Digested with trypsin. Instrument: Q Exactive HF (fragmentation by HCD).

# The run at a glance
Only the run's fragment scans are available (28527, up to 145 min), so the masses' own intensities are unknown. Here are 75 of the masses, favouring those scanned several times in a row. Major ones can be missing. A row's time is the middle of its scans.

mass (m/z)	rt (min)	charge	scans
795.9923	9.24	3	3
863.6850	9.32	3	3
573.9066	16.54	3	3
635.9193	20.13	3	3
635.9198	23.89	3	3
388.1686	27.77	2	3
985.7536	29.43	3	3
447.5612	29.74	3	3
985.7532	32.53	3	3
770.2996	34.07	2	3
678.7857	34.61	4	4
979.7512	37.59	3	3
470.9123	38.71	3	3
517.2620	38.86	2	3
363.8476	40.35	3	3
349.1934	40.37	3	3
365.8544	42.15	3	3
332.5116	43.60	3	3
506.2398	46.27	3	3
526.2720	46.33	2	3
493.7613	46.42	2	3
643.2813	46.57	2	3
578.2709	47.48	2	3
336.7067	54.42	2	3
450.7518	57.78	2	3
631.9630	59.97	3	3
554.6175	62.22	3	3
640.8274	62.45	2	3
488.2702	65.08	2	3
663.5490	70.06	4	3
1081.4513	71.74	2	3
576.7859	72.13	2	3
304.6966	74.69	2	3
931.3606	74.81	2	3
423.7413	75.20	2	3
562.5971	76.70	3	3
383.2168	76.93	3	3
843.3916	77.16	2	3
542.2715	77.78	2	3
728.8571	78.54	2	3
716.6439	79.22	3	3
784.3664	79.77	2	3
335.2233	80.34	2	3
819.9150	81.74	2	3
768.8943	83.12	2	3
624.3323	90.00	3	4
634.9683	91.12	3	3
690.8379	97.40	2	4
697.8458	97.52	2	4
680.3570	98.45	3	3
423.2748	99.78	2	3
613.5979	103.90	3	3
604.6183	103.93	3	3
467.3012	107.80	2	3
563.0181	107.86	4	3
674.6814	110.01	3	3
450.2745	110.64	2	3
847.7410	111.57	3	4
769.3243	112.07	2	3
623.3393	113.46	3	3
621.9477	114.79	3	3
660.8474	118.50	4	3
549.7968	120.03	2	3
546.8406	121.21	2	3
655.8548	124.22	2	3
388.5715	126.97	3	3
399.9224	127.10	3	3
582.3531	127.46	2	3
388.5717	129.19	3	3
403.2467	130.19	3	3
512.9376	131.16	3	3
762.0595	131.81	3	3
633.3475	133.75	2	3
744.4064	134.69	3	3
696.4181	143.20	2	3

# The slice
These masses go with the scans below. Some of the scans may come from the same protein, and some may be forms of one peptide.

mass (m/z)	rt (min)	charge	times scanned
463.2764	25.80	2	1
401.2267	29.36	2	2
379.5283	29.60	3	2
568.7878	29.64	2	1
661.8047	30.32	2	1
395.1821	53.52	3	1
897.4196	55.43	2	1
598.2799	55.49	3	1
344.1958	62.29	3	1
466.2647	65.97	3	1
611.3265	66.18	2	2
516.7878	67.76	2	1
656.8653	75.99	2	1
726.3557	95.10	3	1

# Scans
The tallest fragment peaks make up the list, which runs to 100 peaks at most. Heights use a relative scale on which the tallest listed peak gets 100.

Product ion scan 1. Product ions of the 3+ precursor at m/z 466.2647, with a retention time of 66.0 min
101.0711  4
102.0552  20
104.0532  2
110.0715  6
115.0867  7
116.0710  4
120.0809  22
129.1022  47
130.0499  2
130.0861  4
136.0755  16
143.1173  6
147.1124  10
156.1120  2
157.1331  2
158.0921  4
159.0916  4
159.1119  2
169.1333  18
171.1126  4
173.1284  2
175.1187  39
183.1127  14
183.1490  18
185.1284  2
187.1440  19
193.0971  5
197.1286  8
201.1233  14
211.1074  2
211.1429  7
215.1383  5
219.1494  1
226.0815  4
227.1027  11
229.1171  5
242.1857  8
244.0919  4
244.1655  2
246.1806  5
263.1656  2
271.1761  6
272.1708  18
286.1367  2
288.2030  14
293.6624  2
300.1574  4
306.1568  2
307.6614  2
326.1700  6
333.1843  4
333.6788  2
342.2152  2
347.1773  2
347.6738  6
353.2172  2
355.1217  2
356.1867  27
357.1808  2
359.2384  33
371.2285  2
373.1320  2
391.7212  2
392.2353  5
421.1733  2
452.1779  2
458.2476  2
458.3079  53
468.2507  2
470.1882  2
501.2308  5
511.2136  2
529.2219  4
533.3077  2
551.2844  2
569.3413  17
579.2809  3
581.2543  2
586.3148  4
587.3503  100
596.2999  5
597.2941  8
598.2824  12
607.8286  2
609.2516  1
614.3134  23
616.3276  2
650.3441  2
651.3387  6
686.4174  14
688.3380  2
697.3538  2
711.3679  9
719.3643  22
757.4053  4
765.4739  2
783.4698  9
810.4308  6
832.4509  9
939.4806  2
Peptide matches:
* LKENEPVEVALR (0.95)
Peak labels:
- 587.3503: y5
- 458.3079: y4
- 175.1187: y1
- 359.2384: y3
- 356.1867: b6++
- 614.3134: b5
- 102.0552: imm E
- 169.1333: int. PV-CO
- 569.3413: y5-H2O
- 288.2030: y2
- 686.4174: y6
- 201.1233: int. VE-CO
- 227.1027: int. EP
- 711.3679: b6
- 783.4698: y7
- 197.1286: int. PV
- 242.1857: b2
- 347.6738: b6-NH3++
- 143.1173: int. VA-CO
- 810.4308: b7
- 271.1761: y2-NH3
- 326.1700: int. EPV
- 392.2353: y7++
- 229.1171: int. VE
- 596.2999: b5-H2O
- 501.2308: int. KENE
- 171.1126: int. VA
- 158.0921: y1-NH3
- 300.1574: int. EVA
- 244.0919: int. EN
- 586.3148: a5
- 226.0815: int. EN-H2O
- 373.1320: int. ENE
- 470.1882: int. ENEP
- 211.1074: int. VE-H2O
- 347.1773: b6-H2O++
- 307.6614: b5++
- 185.1284: int. AL
- 939.4806: b8
- 157.1331: int. AL-CO
- 353.2172: b3-H2O
- 355.1217: int. ENE-H2O
- 342.2152: y3-NH3
- 371.2285: b3

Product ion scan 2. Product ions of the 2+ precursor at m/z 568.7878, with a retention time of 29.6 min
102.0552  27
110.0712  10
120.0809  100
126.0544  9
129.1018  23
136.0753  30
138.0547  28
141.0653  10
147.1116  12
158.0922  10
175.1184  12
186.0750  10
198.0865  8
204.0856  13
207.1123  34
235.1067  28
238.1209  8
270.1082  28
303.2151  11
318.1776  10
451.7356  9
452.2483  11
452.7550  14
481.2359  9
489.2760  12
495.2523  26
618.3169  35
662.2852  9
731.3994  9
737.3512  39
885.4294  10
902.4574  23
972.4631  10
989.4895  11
Peptide matches:
* FSGNLEADRK (0.99)
Peak labels:
- 120.0809: imm F
- 618.3169: y5
- 207.1123: a2
- 235.1067: b2
- 102.0552: imm E
- 495.2523: y9++
- 902.4574: y8
- 129.1018: y1-H2O
- 147.1116: y1
- 489.2760: y4
- 303.2151: y2
- 989.4895: y9
- 885.4294: y8-NH3
- 451.7356: y8++
- 731.3994: y6

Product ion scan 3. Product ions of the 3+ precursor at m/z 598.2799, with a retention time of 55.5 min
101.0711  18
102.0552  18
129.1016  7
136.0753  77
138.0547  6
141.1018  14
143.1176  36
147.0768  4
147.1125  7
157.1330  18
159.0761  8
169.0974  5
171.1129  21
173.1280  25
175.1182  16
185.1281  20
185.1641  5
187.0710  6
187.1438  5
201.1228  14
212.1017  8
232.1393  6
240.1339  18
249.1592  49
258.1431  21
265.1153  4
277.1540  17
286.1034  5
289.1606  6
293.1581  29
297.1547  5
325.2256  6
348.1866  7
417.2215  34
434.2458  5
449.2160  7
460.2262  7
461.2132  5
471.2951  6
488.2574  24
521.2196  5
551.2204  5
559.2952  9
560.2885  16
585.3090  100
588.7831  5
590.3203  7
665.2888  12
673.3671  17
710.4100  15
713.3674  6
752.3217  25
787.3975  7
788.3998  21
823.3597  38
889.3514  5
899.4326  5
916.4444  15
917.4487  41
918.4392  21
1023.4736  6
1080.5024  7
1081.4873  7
Peptide matches:
* LAYC[+57.0215]GVETGEQPAGAGGR (0.99)
Peak labels:
- 585.3090: y7
- 136.0753: imm Y
- 417.2215: y5
- 293.1581: y7++
- 488.2574: y6
- 185.1281: b2
- 157.1330: a2
- 102.0552: imm E
- 101.0711: imm Q
- 175.1182: y1
- 348.1866: b3
- 232.1393: y2
- 289.1606: y3
- 713.3674: y8
- 899.4326: y10
- 297.1547: int. QPA

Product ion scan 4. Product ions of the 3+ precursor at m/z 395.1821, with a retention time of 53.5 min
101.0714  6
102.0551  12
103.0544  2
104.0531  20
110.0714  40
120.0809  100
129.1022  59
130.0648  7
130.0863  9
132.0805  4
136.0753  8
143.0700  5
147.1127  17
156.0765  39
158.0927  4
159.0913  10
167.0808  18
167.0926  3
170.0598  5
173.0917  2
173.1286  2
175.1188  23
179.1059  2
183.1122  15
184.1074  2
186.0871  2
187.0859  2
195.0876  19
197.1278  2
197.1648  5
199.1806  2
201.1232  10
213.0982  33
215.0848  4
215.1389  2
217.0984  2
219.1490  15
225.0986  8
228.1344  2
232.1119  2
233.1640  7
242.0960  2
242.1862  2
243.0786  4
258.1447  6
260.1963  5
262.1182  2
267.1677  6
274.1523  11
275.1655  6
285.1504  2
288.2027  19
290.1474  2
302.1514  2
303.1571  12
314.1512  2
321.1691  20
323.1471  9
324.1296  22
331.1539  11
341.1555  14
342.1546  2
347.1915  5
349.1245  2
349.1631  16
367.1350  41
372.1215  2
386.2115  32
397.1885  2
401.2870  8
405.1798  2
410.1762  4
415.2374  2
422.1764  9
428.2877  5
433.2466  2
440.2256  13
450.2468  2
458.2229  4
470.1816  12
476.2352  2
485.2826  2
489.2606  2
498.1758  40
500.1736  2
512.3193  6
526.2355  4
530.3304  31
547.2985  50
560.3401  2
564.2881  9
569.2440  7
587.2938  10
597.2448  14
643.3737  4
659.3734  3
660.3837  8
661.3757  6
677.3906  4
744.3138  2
Peptide matches:
* HGGDMVFVQGH (0.99)
Peak labels:
- 120.0809: imm F
- 367.1350: b4
- 498.1758: b5
- 110.0714: imm H
- 156.0765: y1
- 213.0982: y2
- 324.1296: y3-NH3
- 104.0531: imm M
- 195.0876: b2
- 597.2448: b6
- 341.1555: y3
- 440.2256: y4
- 470.1816: a5
- 587.2938: y5
- 323.1471: y3-H2O
- 101.0714: imm Q
- 167.0926: a2
- 349.1245: b4-H2O
- 744.3138: b7

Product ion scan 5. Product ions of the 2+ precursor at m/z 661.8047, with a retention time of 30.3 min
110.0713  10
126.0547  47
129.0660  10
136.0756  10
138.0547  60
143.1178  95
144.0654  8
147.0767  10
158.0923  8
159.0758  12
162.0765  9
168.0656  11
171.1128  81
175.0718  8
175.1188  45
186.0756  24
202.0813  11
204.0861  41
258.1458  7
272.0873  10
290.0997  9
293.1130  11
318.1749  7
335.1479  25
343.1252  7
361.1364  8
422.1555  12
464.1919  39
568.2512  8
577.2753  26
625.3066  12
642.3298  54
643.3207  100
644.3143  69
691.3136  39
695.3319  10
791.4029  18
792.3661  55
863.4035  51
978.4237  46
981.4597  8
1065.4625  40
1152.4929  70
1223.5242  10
Peptide matches:
* VASSDATNIEC[+57.0215]R (0.99)
Peak labels:
- 143.1178: a2
- 171.1128: b2
- 1152.4929: y10
- 792.3661: y6
- 863.4035: y7
- 978.4237: y8
- 175.1188: y1
- 1065.4625: y9
- 691.3136: y5
- 464.1919: y3
- 577.2753: y4
- 335.1479: y2
- 159.0758: int. AS
- 1223.5242: y11
- 147.0767: int. SS-CO
- 272.0873: int. SSD-H2O
- 290.0997: int. SSD
- 361.1364: int. ASSD
- 158.0923: y1-NH3
- 175.0718: int. SS
- 258.1458: b3

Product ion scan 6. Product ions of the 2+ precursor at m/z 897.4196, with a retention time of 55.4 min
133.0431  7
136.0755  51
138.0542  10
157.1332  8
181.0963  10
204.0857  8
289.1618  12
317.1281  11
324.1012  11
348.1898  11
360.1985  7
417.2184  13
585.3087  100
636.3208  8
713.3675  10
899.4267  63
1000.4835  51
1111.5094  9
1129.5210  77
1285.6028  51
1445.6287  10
Peptide matches:
* LAYC[+57.0215]GVETGEQPAGAGGR picked at isotope +1 (0.99)
Peak labels:
- 585.3087: y7
- 1129.5210: y12
- 899.4267: y10
- 136.0755: imm Y
- 1285.6028: y14
- 1000.4835: y11
- 417.2184: y5
- 289.1618: y3
- 348.1898: b3
- 324.1012: int. YC[+57.0215]
- 317.1281: int. C[+57.0215]GV
- 1445.6287: y15
- 713.3675: y8
- 1111.5094: y12-H2O
- 157.1332: a2
- 360.1985: y4
- 133.0431: imm C(cam)

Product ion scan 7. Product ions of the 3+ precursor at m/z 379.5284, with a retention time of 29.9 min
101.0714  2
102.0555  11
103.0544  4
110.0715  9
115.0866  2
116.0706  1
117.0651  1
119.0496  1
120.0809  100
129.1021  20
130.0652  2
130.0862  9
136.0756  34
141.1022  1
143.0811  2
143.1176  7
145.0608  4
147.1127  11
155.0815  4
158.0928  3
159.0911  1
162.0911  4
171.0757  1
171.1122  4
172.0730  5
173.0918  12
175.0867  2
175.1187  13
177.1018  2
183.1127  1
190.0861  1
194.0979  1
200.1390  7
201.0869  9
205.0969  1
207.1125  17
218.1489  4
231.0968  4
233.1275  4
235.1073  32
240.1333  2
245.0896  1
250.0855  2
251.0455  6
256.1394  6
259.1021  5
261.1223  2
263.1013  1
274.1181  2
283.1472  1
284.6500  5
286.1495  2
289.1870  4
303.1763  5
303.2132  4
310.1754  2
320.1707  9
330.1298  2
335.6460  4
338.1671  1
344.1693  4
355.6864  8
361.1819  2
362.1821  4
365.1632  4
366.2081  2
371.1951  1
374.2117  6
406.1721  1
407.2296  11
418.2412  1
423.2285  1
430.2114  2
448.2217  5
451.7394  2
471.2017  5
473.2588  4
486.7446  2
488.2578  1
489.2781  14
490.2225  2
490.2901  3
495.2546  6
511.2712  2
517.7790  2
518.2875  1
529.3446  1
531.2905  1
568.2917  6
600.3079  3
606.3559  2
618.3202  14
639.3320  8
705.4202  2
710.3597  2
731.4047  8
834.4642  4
The same neutral mass as scan 2, at another charge and at about the same time. The peaks in common include scan 2's b2, y1, y2, y4, y5, y6, y8++ and y9++.
Peptide matches:
* FSGNLEADRK (0.99)
Peak labels:
- 120.0809: imm F
- 235.1073: b2
- 129.1021: y1-H2O
- 207.1125: a2
- 489.2781: y4
- 618.3202: y5
- 173.0918: int. EA-CO
- 147.1127: y1
- 102.0555: imm E
- 201.0869: int. EA
- 130.0862: y1-NH3
- 731.4047: y6
- 495.2546: y9++
- 259.1021: int. SGN
- 172.0730: int. GN
- 303.2132: y2
- 145.0608: int. SG
- 600.3079: y5-H2O
- 366.2081: y6++
- 451.7394: y8++
- 486.7446: y9-NH3++
- 274.1181: b3-H2O
- 406.1721: b4
- 423.2285: y7++
- 117.0651: int. SG-CO
- 418.2412: y3

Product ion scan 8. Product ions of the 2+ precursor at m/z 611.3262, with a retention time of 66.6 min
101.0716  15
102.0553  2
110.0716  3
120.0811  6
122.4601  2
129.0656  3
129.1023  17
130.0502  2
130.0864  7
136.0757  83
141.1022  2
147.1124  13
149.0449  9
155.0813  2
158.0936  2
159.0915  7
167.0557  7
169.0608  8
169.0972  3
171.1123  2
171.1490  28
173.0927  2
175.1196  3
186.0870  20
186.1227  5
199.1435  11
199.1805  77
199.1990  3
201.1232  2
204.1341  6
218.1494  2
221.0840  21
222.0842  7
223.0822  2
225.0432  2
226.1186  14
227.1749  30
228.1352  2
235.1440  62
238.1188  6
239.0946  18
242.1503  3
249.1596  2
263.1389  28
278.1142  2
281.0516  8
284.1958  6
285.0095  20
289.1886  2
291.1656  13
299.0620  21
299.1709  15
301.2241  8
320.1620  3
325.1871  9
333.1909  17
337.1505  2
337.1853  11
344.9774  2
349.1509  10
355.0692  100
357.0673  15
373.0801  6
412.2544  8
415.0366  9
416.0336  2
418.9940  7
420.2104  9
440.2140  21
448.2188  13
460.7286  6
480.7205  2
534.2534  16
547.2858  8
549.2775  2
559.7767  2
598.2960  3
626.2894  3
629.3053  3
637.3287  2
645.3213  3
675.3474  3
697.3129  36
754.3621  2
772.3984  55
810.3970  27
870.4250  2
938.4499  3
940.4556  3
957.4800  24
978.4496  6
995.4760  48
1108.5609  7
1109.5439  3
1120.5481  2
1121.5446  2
Peptide matches:
* LLGQIYNESGK (0.99)
Peak labels:
- 136.0757: imm Y
- 199.1805: a2
- 995.4760: y9
- 697.3129: y6
- 227.1749: b2
- 810.3970: y7
- 129.1023: y1-H2O
- 534.2534: y5
- 299.1709: int. LGQ
- 101.0716: imm Q
- 147.1124: y1
- 291.1656: y3
- 420.2104: y4
- 412.2544: b4
- 130.0864: y1-NH3
- 1108.5609: y10
- 284.1958: b3
- 460.7286: y8-H2O++
- 204.1341: y2
- 978.4496: y9-NH3
- 186.1227: y2-H2O
- 938.4499: y8
- 102.0553: imm E

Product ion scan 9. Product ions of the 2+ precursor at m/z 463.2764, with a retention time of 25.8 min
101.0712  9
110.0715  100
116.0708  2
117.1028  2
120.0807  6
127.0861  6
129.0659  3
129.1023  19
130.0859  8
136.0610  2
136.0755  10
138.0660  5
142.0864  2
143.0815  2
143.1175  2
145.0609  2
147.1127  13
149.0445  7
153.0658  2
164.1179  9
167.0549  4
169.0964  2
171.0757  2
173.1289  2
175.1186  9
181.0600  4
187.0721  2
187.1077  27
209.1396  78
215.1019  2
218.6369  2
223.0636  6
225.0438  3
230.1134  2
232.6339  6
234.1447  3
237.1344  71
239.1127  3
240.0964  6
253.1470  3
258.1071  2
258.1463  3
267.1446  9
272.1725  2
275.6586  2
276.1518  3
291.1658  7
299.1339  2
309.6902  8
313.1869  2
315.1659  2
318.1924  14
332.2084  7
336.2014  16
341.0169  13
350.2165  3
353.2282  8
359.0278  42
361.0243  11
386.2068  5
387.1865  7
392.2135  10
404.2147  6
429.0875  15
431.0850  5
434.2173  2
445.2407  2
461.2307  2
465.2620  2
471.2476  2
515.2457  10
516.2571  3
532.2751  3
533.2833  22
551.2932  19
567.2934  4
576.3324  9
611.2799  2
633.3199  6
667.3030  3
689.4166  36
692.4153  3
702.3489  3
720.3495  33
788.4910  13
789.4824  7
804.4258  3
Peptide matches:
* HVIIATGSK (0.99)
Peak labels:
- 110.0715: imm H
- 209.1396: a2
- 237.1344: b2
- 689.4166: y7
- 129.1023: y1-H2O
- 336.2014: y7-H2O++
- 318.1924: b6++
- 147.1127: y1
- 788.4910: y8
- 392.2135: y4
- 576.3324: y6
- 130.0859: y1-NH3
- 332.2084: b3-H2O
- 291.1658: y3
- 350.2165: b3
- 234.1447: y2
- 692.4153: b7
- 145.0609: int. GS
- 230.1134: int. ATG
- 445.2407: y5-H2O
Likely interfering peptide: HVVQSISTQQEK, charge 3, m/z 461.91; its peaks: y3 404.2147, y4 532.2751, b5 551.2932, y5 633.3199, y6 720.3495

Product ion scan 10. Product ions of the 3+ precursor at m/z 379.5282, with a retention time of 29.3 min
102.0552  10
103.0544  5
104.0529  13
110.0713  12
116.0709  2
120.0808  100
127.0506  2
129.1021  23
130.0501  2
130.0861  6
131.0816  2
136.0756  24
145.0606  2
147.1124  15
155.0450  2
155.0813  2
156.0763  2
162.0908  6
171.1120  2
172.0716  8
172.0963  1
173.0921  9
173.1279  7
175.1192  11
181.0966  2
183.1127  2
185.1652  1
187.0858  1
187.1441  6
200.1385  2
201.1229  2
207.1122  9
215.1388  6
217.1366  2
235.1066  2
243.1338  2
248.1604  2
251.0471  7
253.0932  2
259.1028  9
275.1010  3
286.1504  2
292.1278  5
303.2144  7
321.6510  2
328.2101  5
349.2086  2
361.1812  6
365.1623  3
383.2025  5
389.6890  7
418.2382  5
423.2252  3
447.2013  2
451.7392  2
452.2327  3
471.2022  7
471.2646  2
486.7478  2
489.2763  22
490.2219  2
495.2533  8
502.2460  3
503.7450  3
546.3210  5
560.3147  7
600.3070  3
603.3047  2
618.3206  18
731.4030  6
The same precursor as scan 7. Recurring here: scan 7's y2, y3, y4, y5, y6, y7++, y8++ and y9++.
Peptide matches:
* FSGNLEADRK (0.99)
Peak labels:
- 120.0808: imm F
- 129.1021: y1-H2O
- 489.2763: y4
- 618.3206: y5
- 147.1124: y1
- 102.0552: imm E
- 207.1122: a2
- 259.1028: int. SGN
- 495.2533: y9++
- 172.0716: int. GN
- 303.2144: y2
- 130.0861: y1-NH3
- 731.4030: y6
- 215.1388: int. LE-CO
- 418.2382: y3
- 292.1278: b3
- 600.3070: y5-H2O
- 423.2252: y7++
- 145.0606: int. SG
- 127.0506: int. SG-H2O
- 451.7392: y8++
- 235.1066: b2
- 471.2646: y4-H2O
- 243.1338: int. LE

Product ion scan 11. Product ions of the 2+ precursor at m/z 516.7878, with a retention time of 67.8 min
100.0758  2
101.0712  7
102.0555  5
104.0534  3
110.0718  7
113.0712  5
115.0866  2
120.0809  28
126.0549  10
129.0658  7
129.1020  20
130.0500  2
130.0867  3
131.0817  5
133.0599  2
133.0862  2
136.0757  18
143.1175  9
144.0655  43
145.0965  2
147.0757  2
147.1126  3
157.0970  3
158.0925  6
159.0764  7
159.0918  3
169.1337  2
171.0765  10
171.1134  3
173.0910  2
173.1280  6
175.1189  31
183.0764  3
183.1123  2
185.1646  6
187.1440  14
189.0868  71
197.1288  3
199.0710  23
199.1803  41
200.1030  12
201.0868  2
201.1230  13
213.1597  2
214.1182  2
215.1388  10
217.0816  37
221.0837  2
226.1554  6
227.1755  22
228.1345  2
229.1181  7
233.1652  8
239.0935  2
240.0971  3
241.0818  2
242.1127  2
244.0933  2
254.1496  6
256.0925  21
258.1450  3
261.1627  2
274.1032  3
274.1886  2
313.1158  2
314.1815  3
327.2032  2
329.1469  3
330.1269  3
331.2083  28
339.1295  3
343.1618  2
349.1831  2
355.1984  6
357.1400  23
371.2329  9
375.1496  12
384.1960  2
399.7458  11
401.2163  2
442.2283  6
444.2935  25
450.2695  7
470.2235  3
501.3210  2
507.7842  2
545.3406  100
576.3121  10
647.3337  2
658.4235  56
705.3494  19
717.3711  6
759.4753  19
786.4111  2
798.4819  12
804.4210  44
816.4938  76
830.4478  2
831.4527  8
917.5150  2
Peptide matches:
* DTGTITLGVR (0.99)
Peak labels:
- 545.3406: y5
- 816.4938: y8
- 189.0868: a2
- 658.4235: y6
- 217.0816: b2
- 175.1189: y1
- 331.2083: y3
- 444.2935: y4
- 199.0710: b2-H2O
- 357.1400: b4-H2O
- 256.0925: b3-H2O
- 129.1020: int. GV-CO
- 759.4753: y7
- 187.1440: int. TI-CO
- 798.4819: y8-H2O
- 375.1496: b4
- 399.7458: y8-H2O++
- 215.1388: int. TI
- 143.1175: int. LG-CO
- 371.2329: y7-H2O++
- 450.2695: y9-H2O++
- 159.0764: int. TG
- 158.0925: y1-NH3
- 131.0817: int. TG-CO
- 470.2235: b5-H2O
- 314.1815: y3-NH3
- 274.1032: b3
- 157.0970: int. GV
- 171.1134: int. LG
- 197.1288: int. TI-H2O
- 507.7842: p-H2O++
- 274.1886: y2
Likely interfering peptide: LIVENLSSR, charge 2, m/z 515.80; its peaks: b2 227.1755, y3 349.1831, y5 576.3121, y6 705.3494, y7 804.4210

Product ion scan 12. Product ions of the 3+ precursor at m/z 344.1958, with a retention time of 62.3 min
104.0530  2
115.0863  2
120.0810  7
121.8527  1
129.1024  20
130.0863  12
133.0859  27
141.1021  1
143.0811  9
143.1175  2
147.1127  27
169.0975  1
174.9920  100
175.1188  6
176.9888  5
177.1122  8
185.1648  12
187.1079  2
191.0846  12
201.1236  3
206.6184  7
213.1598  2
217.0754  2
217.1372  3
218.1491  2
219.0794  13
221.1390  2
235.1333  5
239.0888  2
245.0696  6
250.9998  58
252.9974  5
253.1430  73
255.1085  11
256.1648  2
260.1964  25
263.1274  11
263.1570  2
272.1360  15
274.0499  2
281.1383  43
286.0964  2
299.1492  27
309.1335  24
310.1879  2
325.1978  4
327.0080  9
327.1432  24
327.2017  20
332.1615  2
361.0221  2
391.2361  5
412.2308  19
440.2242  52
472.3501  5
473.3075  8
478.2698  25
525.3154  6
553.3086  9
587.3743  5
Peptide matches:
* DRPALSMIK (0.99)
Peak labels:
- 440.2242: b4
- 147.1127: y1
- 478.2698: y4
- 260.1964: y2
- 129.1024: y1-H2O
- 412.2308: a4
- 272.1360: b2
- 130.0863: y1-NH3
- 255.1085: b2-NH3
- 553.3086: b5
- 525.3154: a5
- 391.2361: y3
- 325.1978: int. RPA
- 104.0530: imm M
- 332.1615: int. LSM

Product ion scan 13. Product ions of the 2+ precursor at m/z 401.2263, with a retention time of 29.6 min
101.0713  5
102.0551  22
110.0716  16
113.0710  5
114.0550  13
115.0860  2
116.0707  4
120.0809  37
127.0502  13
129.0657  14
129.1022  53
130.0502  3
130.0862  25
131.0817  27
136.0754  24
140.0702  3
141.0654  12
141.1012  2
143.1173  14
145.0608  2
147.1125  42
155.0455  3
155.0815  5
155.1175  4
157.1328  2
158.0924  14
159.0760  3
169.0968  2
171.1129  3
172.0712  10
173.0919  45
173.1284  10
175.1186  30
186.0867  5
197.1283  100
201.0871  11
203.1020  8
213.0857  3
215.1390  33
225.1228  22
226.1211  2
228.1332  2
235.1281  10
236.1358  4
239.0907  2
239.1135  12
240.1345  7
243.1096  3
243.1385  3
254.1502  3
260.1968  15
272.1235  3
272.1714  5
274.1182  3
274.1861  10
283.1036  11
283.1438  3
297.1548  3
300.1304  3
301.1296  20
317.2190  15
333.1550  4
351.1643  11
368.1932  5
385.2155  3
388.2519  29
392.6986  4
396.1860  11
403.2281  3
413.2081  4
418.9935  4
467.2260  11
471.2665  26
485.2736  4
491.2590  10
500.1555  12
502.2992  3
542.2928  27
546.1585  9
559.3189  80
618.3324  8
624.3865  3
Peptide matches:
* ELGNAGLK (0.99)
Peak labels:
- 559.3189: y6
- 129.1022: y1-H2O
- 147.1125: y1
- 215.1390: a2
- 388.2519: y4
- 542.2928: y6-NH3
- 130.0862: y1-NH3
- 102.0551: a1
- 225.1228: b2-H2O
- 317.2190: y3
- 260.1968: y2
- 396.1860: b4-H2O
- 467.2260: b5-H2O
- 485.2736: y5-NH3
- 502.2992: y5
- 243.1096: int. GNA
- 300.1304: int. GNAG

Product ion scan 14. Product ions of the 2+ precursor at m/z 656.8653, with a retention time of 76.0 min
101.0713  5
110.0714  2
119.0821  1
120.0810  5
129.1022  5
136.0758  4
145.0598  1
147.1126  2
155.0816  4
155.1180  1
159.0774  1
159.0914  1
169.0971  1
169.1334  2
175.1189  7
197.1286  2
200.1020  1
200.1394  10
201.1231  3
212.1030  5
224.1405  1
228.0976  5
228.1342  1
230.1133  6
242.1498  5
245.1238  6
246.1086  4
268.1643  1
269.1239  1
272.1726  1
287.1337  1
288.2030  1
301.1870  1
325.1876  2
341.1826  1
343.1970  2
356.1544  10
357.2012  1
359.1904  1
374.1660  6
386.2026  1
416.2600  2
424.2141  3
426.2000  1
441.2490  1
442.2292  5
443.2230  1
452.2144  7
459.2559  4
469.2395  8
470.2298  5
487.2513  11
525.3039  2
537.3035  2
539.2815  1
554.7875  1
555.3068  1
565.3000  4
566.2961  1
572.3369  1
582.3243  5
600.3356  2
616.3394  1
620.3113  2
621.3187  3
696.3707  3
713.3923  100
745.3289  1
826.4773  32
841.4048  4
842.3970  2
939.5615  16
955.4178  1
Peptide matches:
* SGTQLLPAEQIR (0.99)
Peak labels:
- 713.3923: y6
- 826.4773: y7
- 939.5615: y8
- 487.2513: b5
- 356.1544: b4-H2O
- 469.2395: b5-H2O
- 175.1189: y1
- 230.1133: int. TQ
- 374.1660: b4
- 101.0713: imm Q
- 228.0976: b3-H2O
- 212.1030: int. TQ-H2O
- 242.1498: int. QL
- 442.2292: int. AEQI
- 470.2298: b5-NH3
- 582.3243: b6-H2O
- 246.1086: b3
- 459.2559: a5
- 696.3707: y6-NH3
- 343.1970: int. TQL
- 325.1876: int. TQL-H2O
- 600.3356: b6
- 525.3039: y9-H2O++
- 416.2600: y3
- 539.2815: int. PAEQI
- 357.2012: y6++
- 616.3394: y5
- 269.1239: int. GTQ-H2O
- 572.3369: a6
- 145.0598: b2
- 159.0774: int. GT
- 426.2000: int. PAEQ
- 288.2030: y2
- 169.0971: int. PA
- 287.1337: int. GTQ

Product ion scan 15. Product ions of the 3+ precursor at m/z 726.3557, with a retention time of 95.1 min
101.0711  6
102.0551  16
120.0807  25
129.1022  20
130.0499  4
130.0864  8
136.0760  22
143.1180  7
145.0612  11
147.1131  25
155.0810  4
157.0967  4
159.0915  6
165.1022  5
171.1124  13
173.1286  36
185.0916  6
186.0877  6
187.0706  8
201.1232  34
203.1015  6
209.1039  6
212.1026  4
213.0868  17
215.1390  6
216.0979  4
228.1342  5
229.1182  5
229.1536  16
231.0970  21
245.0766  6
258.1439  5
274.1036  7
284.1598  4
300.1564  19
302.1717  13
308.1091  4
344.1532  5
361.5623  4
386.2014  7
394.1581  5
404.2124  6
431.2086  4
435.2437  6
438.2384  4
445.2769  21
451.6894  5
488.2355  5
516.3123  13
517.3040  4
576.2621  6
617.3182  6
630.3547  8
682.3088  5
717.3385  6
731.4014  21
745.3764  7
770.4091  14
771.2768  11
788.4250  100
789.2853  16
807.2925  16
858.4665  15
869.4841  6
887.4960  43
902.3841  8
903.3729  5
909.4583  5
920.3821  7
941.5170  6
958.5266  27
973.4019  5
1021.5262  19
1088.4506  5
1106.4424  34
Peptide matches:
* SGETEDSTIADIAVGTNAGQIK (0.99)
Peak labels:
- 788.4250: y8
- 887.4960: y9
- 1106.4424: b11
- 201.1232: int. DI-CO
- 958.5266: y10
- 147.1131: y1
- 445.2769: y4
- 231.0970: int. ET
- 731.4014: y7
- 129.1022: y1-H2O
- 300.1564: int. IAD
- 213.0868: int. ET-H2O
- 102.0551: imm E
- 807.2925: b8
- 789.2853: b8-H2O
- 770.4091: y8-H2O
- 516.3123: y5
- 302.1717: int. STI
- 171.1124: int. AV
- 145.0612: b2
- 130.0864: y1-NH3
- 902.3841: b9-H2O
- 630.3547: y6
- 187.0706: int. GE
- 274.1036: b3
- 386.2014: y8-NH3++
- 920.3821: b9
- 143.1180: int. AV-CO
- 869.4841: y9-H2O
- 245.0766: int. ED
- 203.1015: int. ET-CO
- 101.0711: imm Q
- 435.2437: y9-H2O++
- 186.0877: int. NA
- 215.1390: int. TI
- 941.5170: y10-NH3
- 228.1342: int. AVG
- 229.1182: int. DI
- 1088.4506: b11-H2O
- 973.4019: b10-H2O
- 344.1532: int. GTNA
- 258.1439: int. VGT
- 284.1598: int. STI-H2O
- 157.0967: int. VG
- 216.0979: int. TN

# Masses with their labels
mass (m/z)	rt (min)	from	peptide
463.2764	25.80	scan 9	HVIIATGSK
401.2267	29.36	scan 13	ELGNAGLK
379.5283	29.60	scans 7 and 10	FSGNLEADRK
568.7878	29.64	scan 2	FSGNLEADRK
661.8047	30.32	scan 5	VASSDATNIEC[+57.0215]R
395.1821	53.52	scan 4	HGGDMVFVQGH
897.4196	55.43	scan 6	LAYC[+57.0215]GVETGEQPAGAGGR picked at isotope +1
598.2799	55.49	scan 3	LAYC[+57.0215]GVETGEQPAGAGGR
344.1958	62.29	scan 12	DRPALSMIK
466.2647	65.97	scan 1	LKENEPVEVALR
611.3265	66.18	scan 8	LLGQIYNESGK
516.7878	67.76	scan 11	DTGTITLGVR
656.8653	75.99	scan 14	SGTQLLPAEQIR
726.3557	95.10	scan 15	SGETEDSTIADIAVGTNAGQIK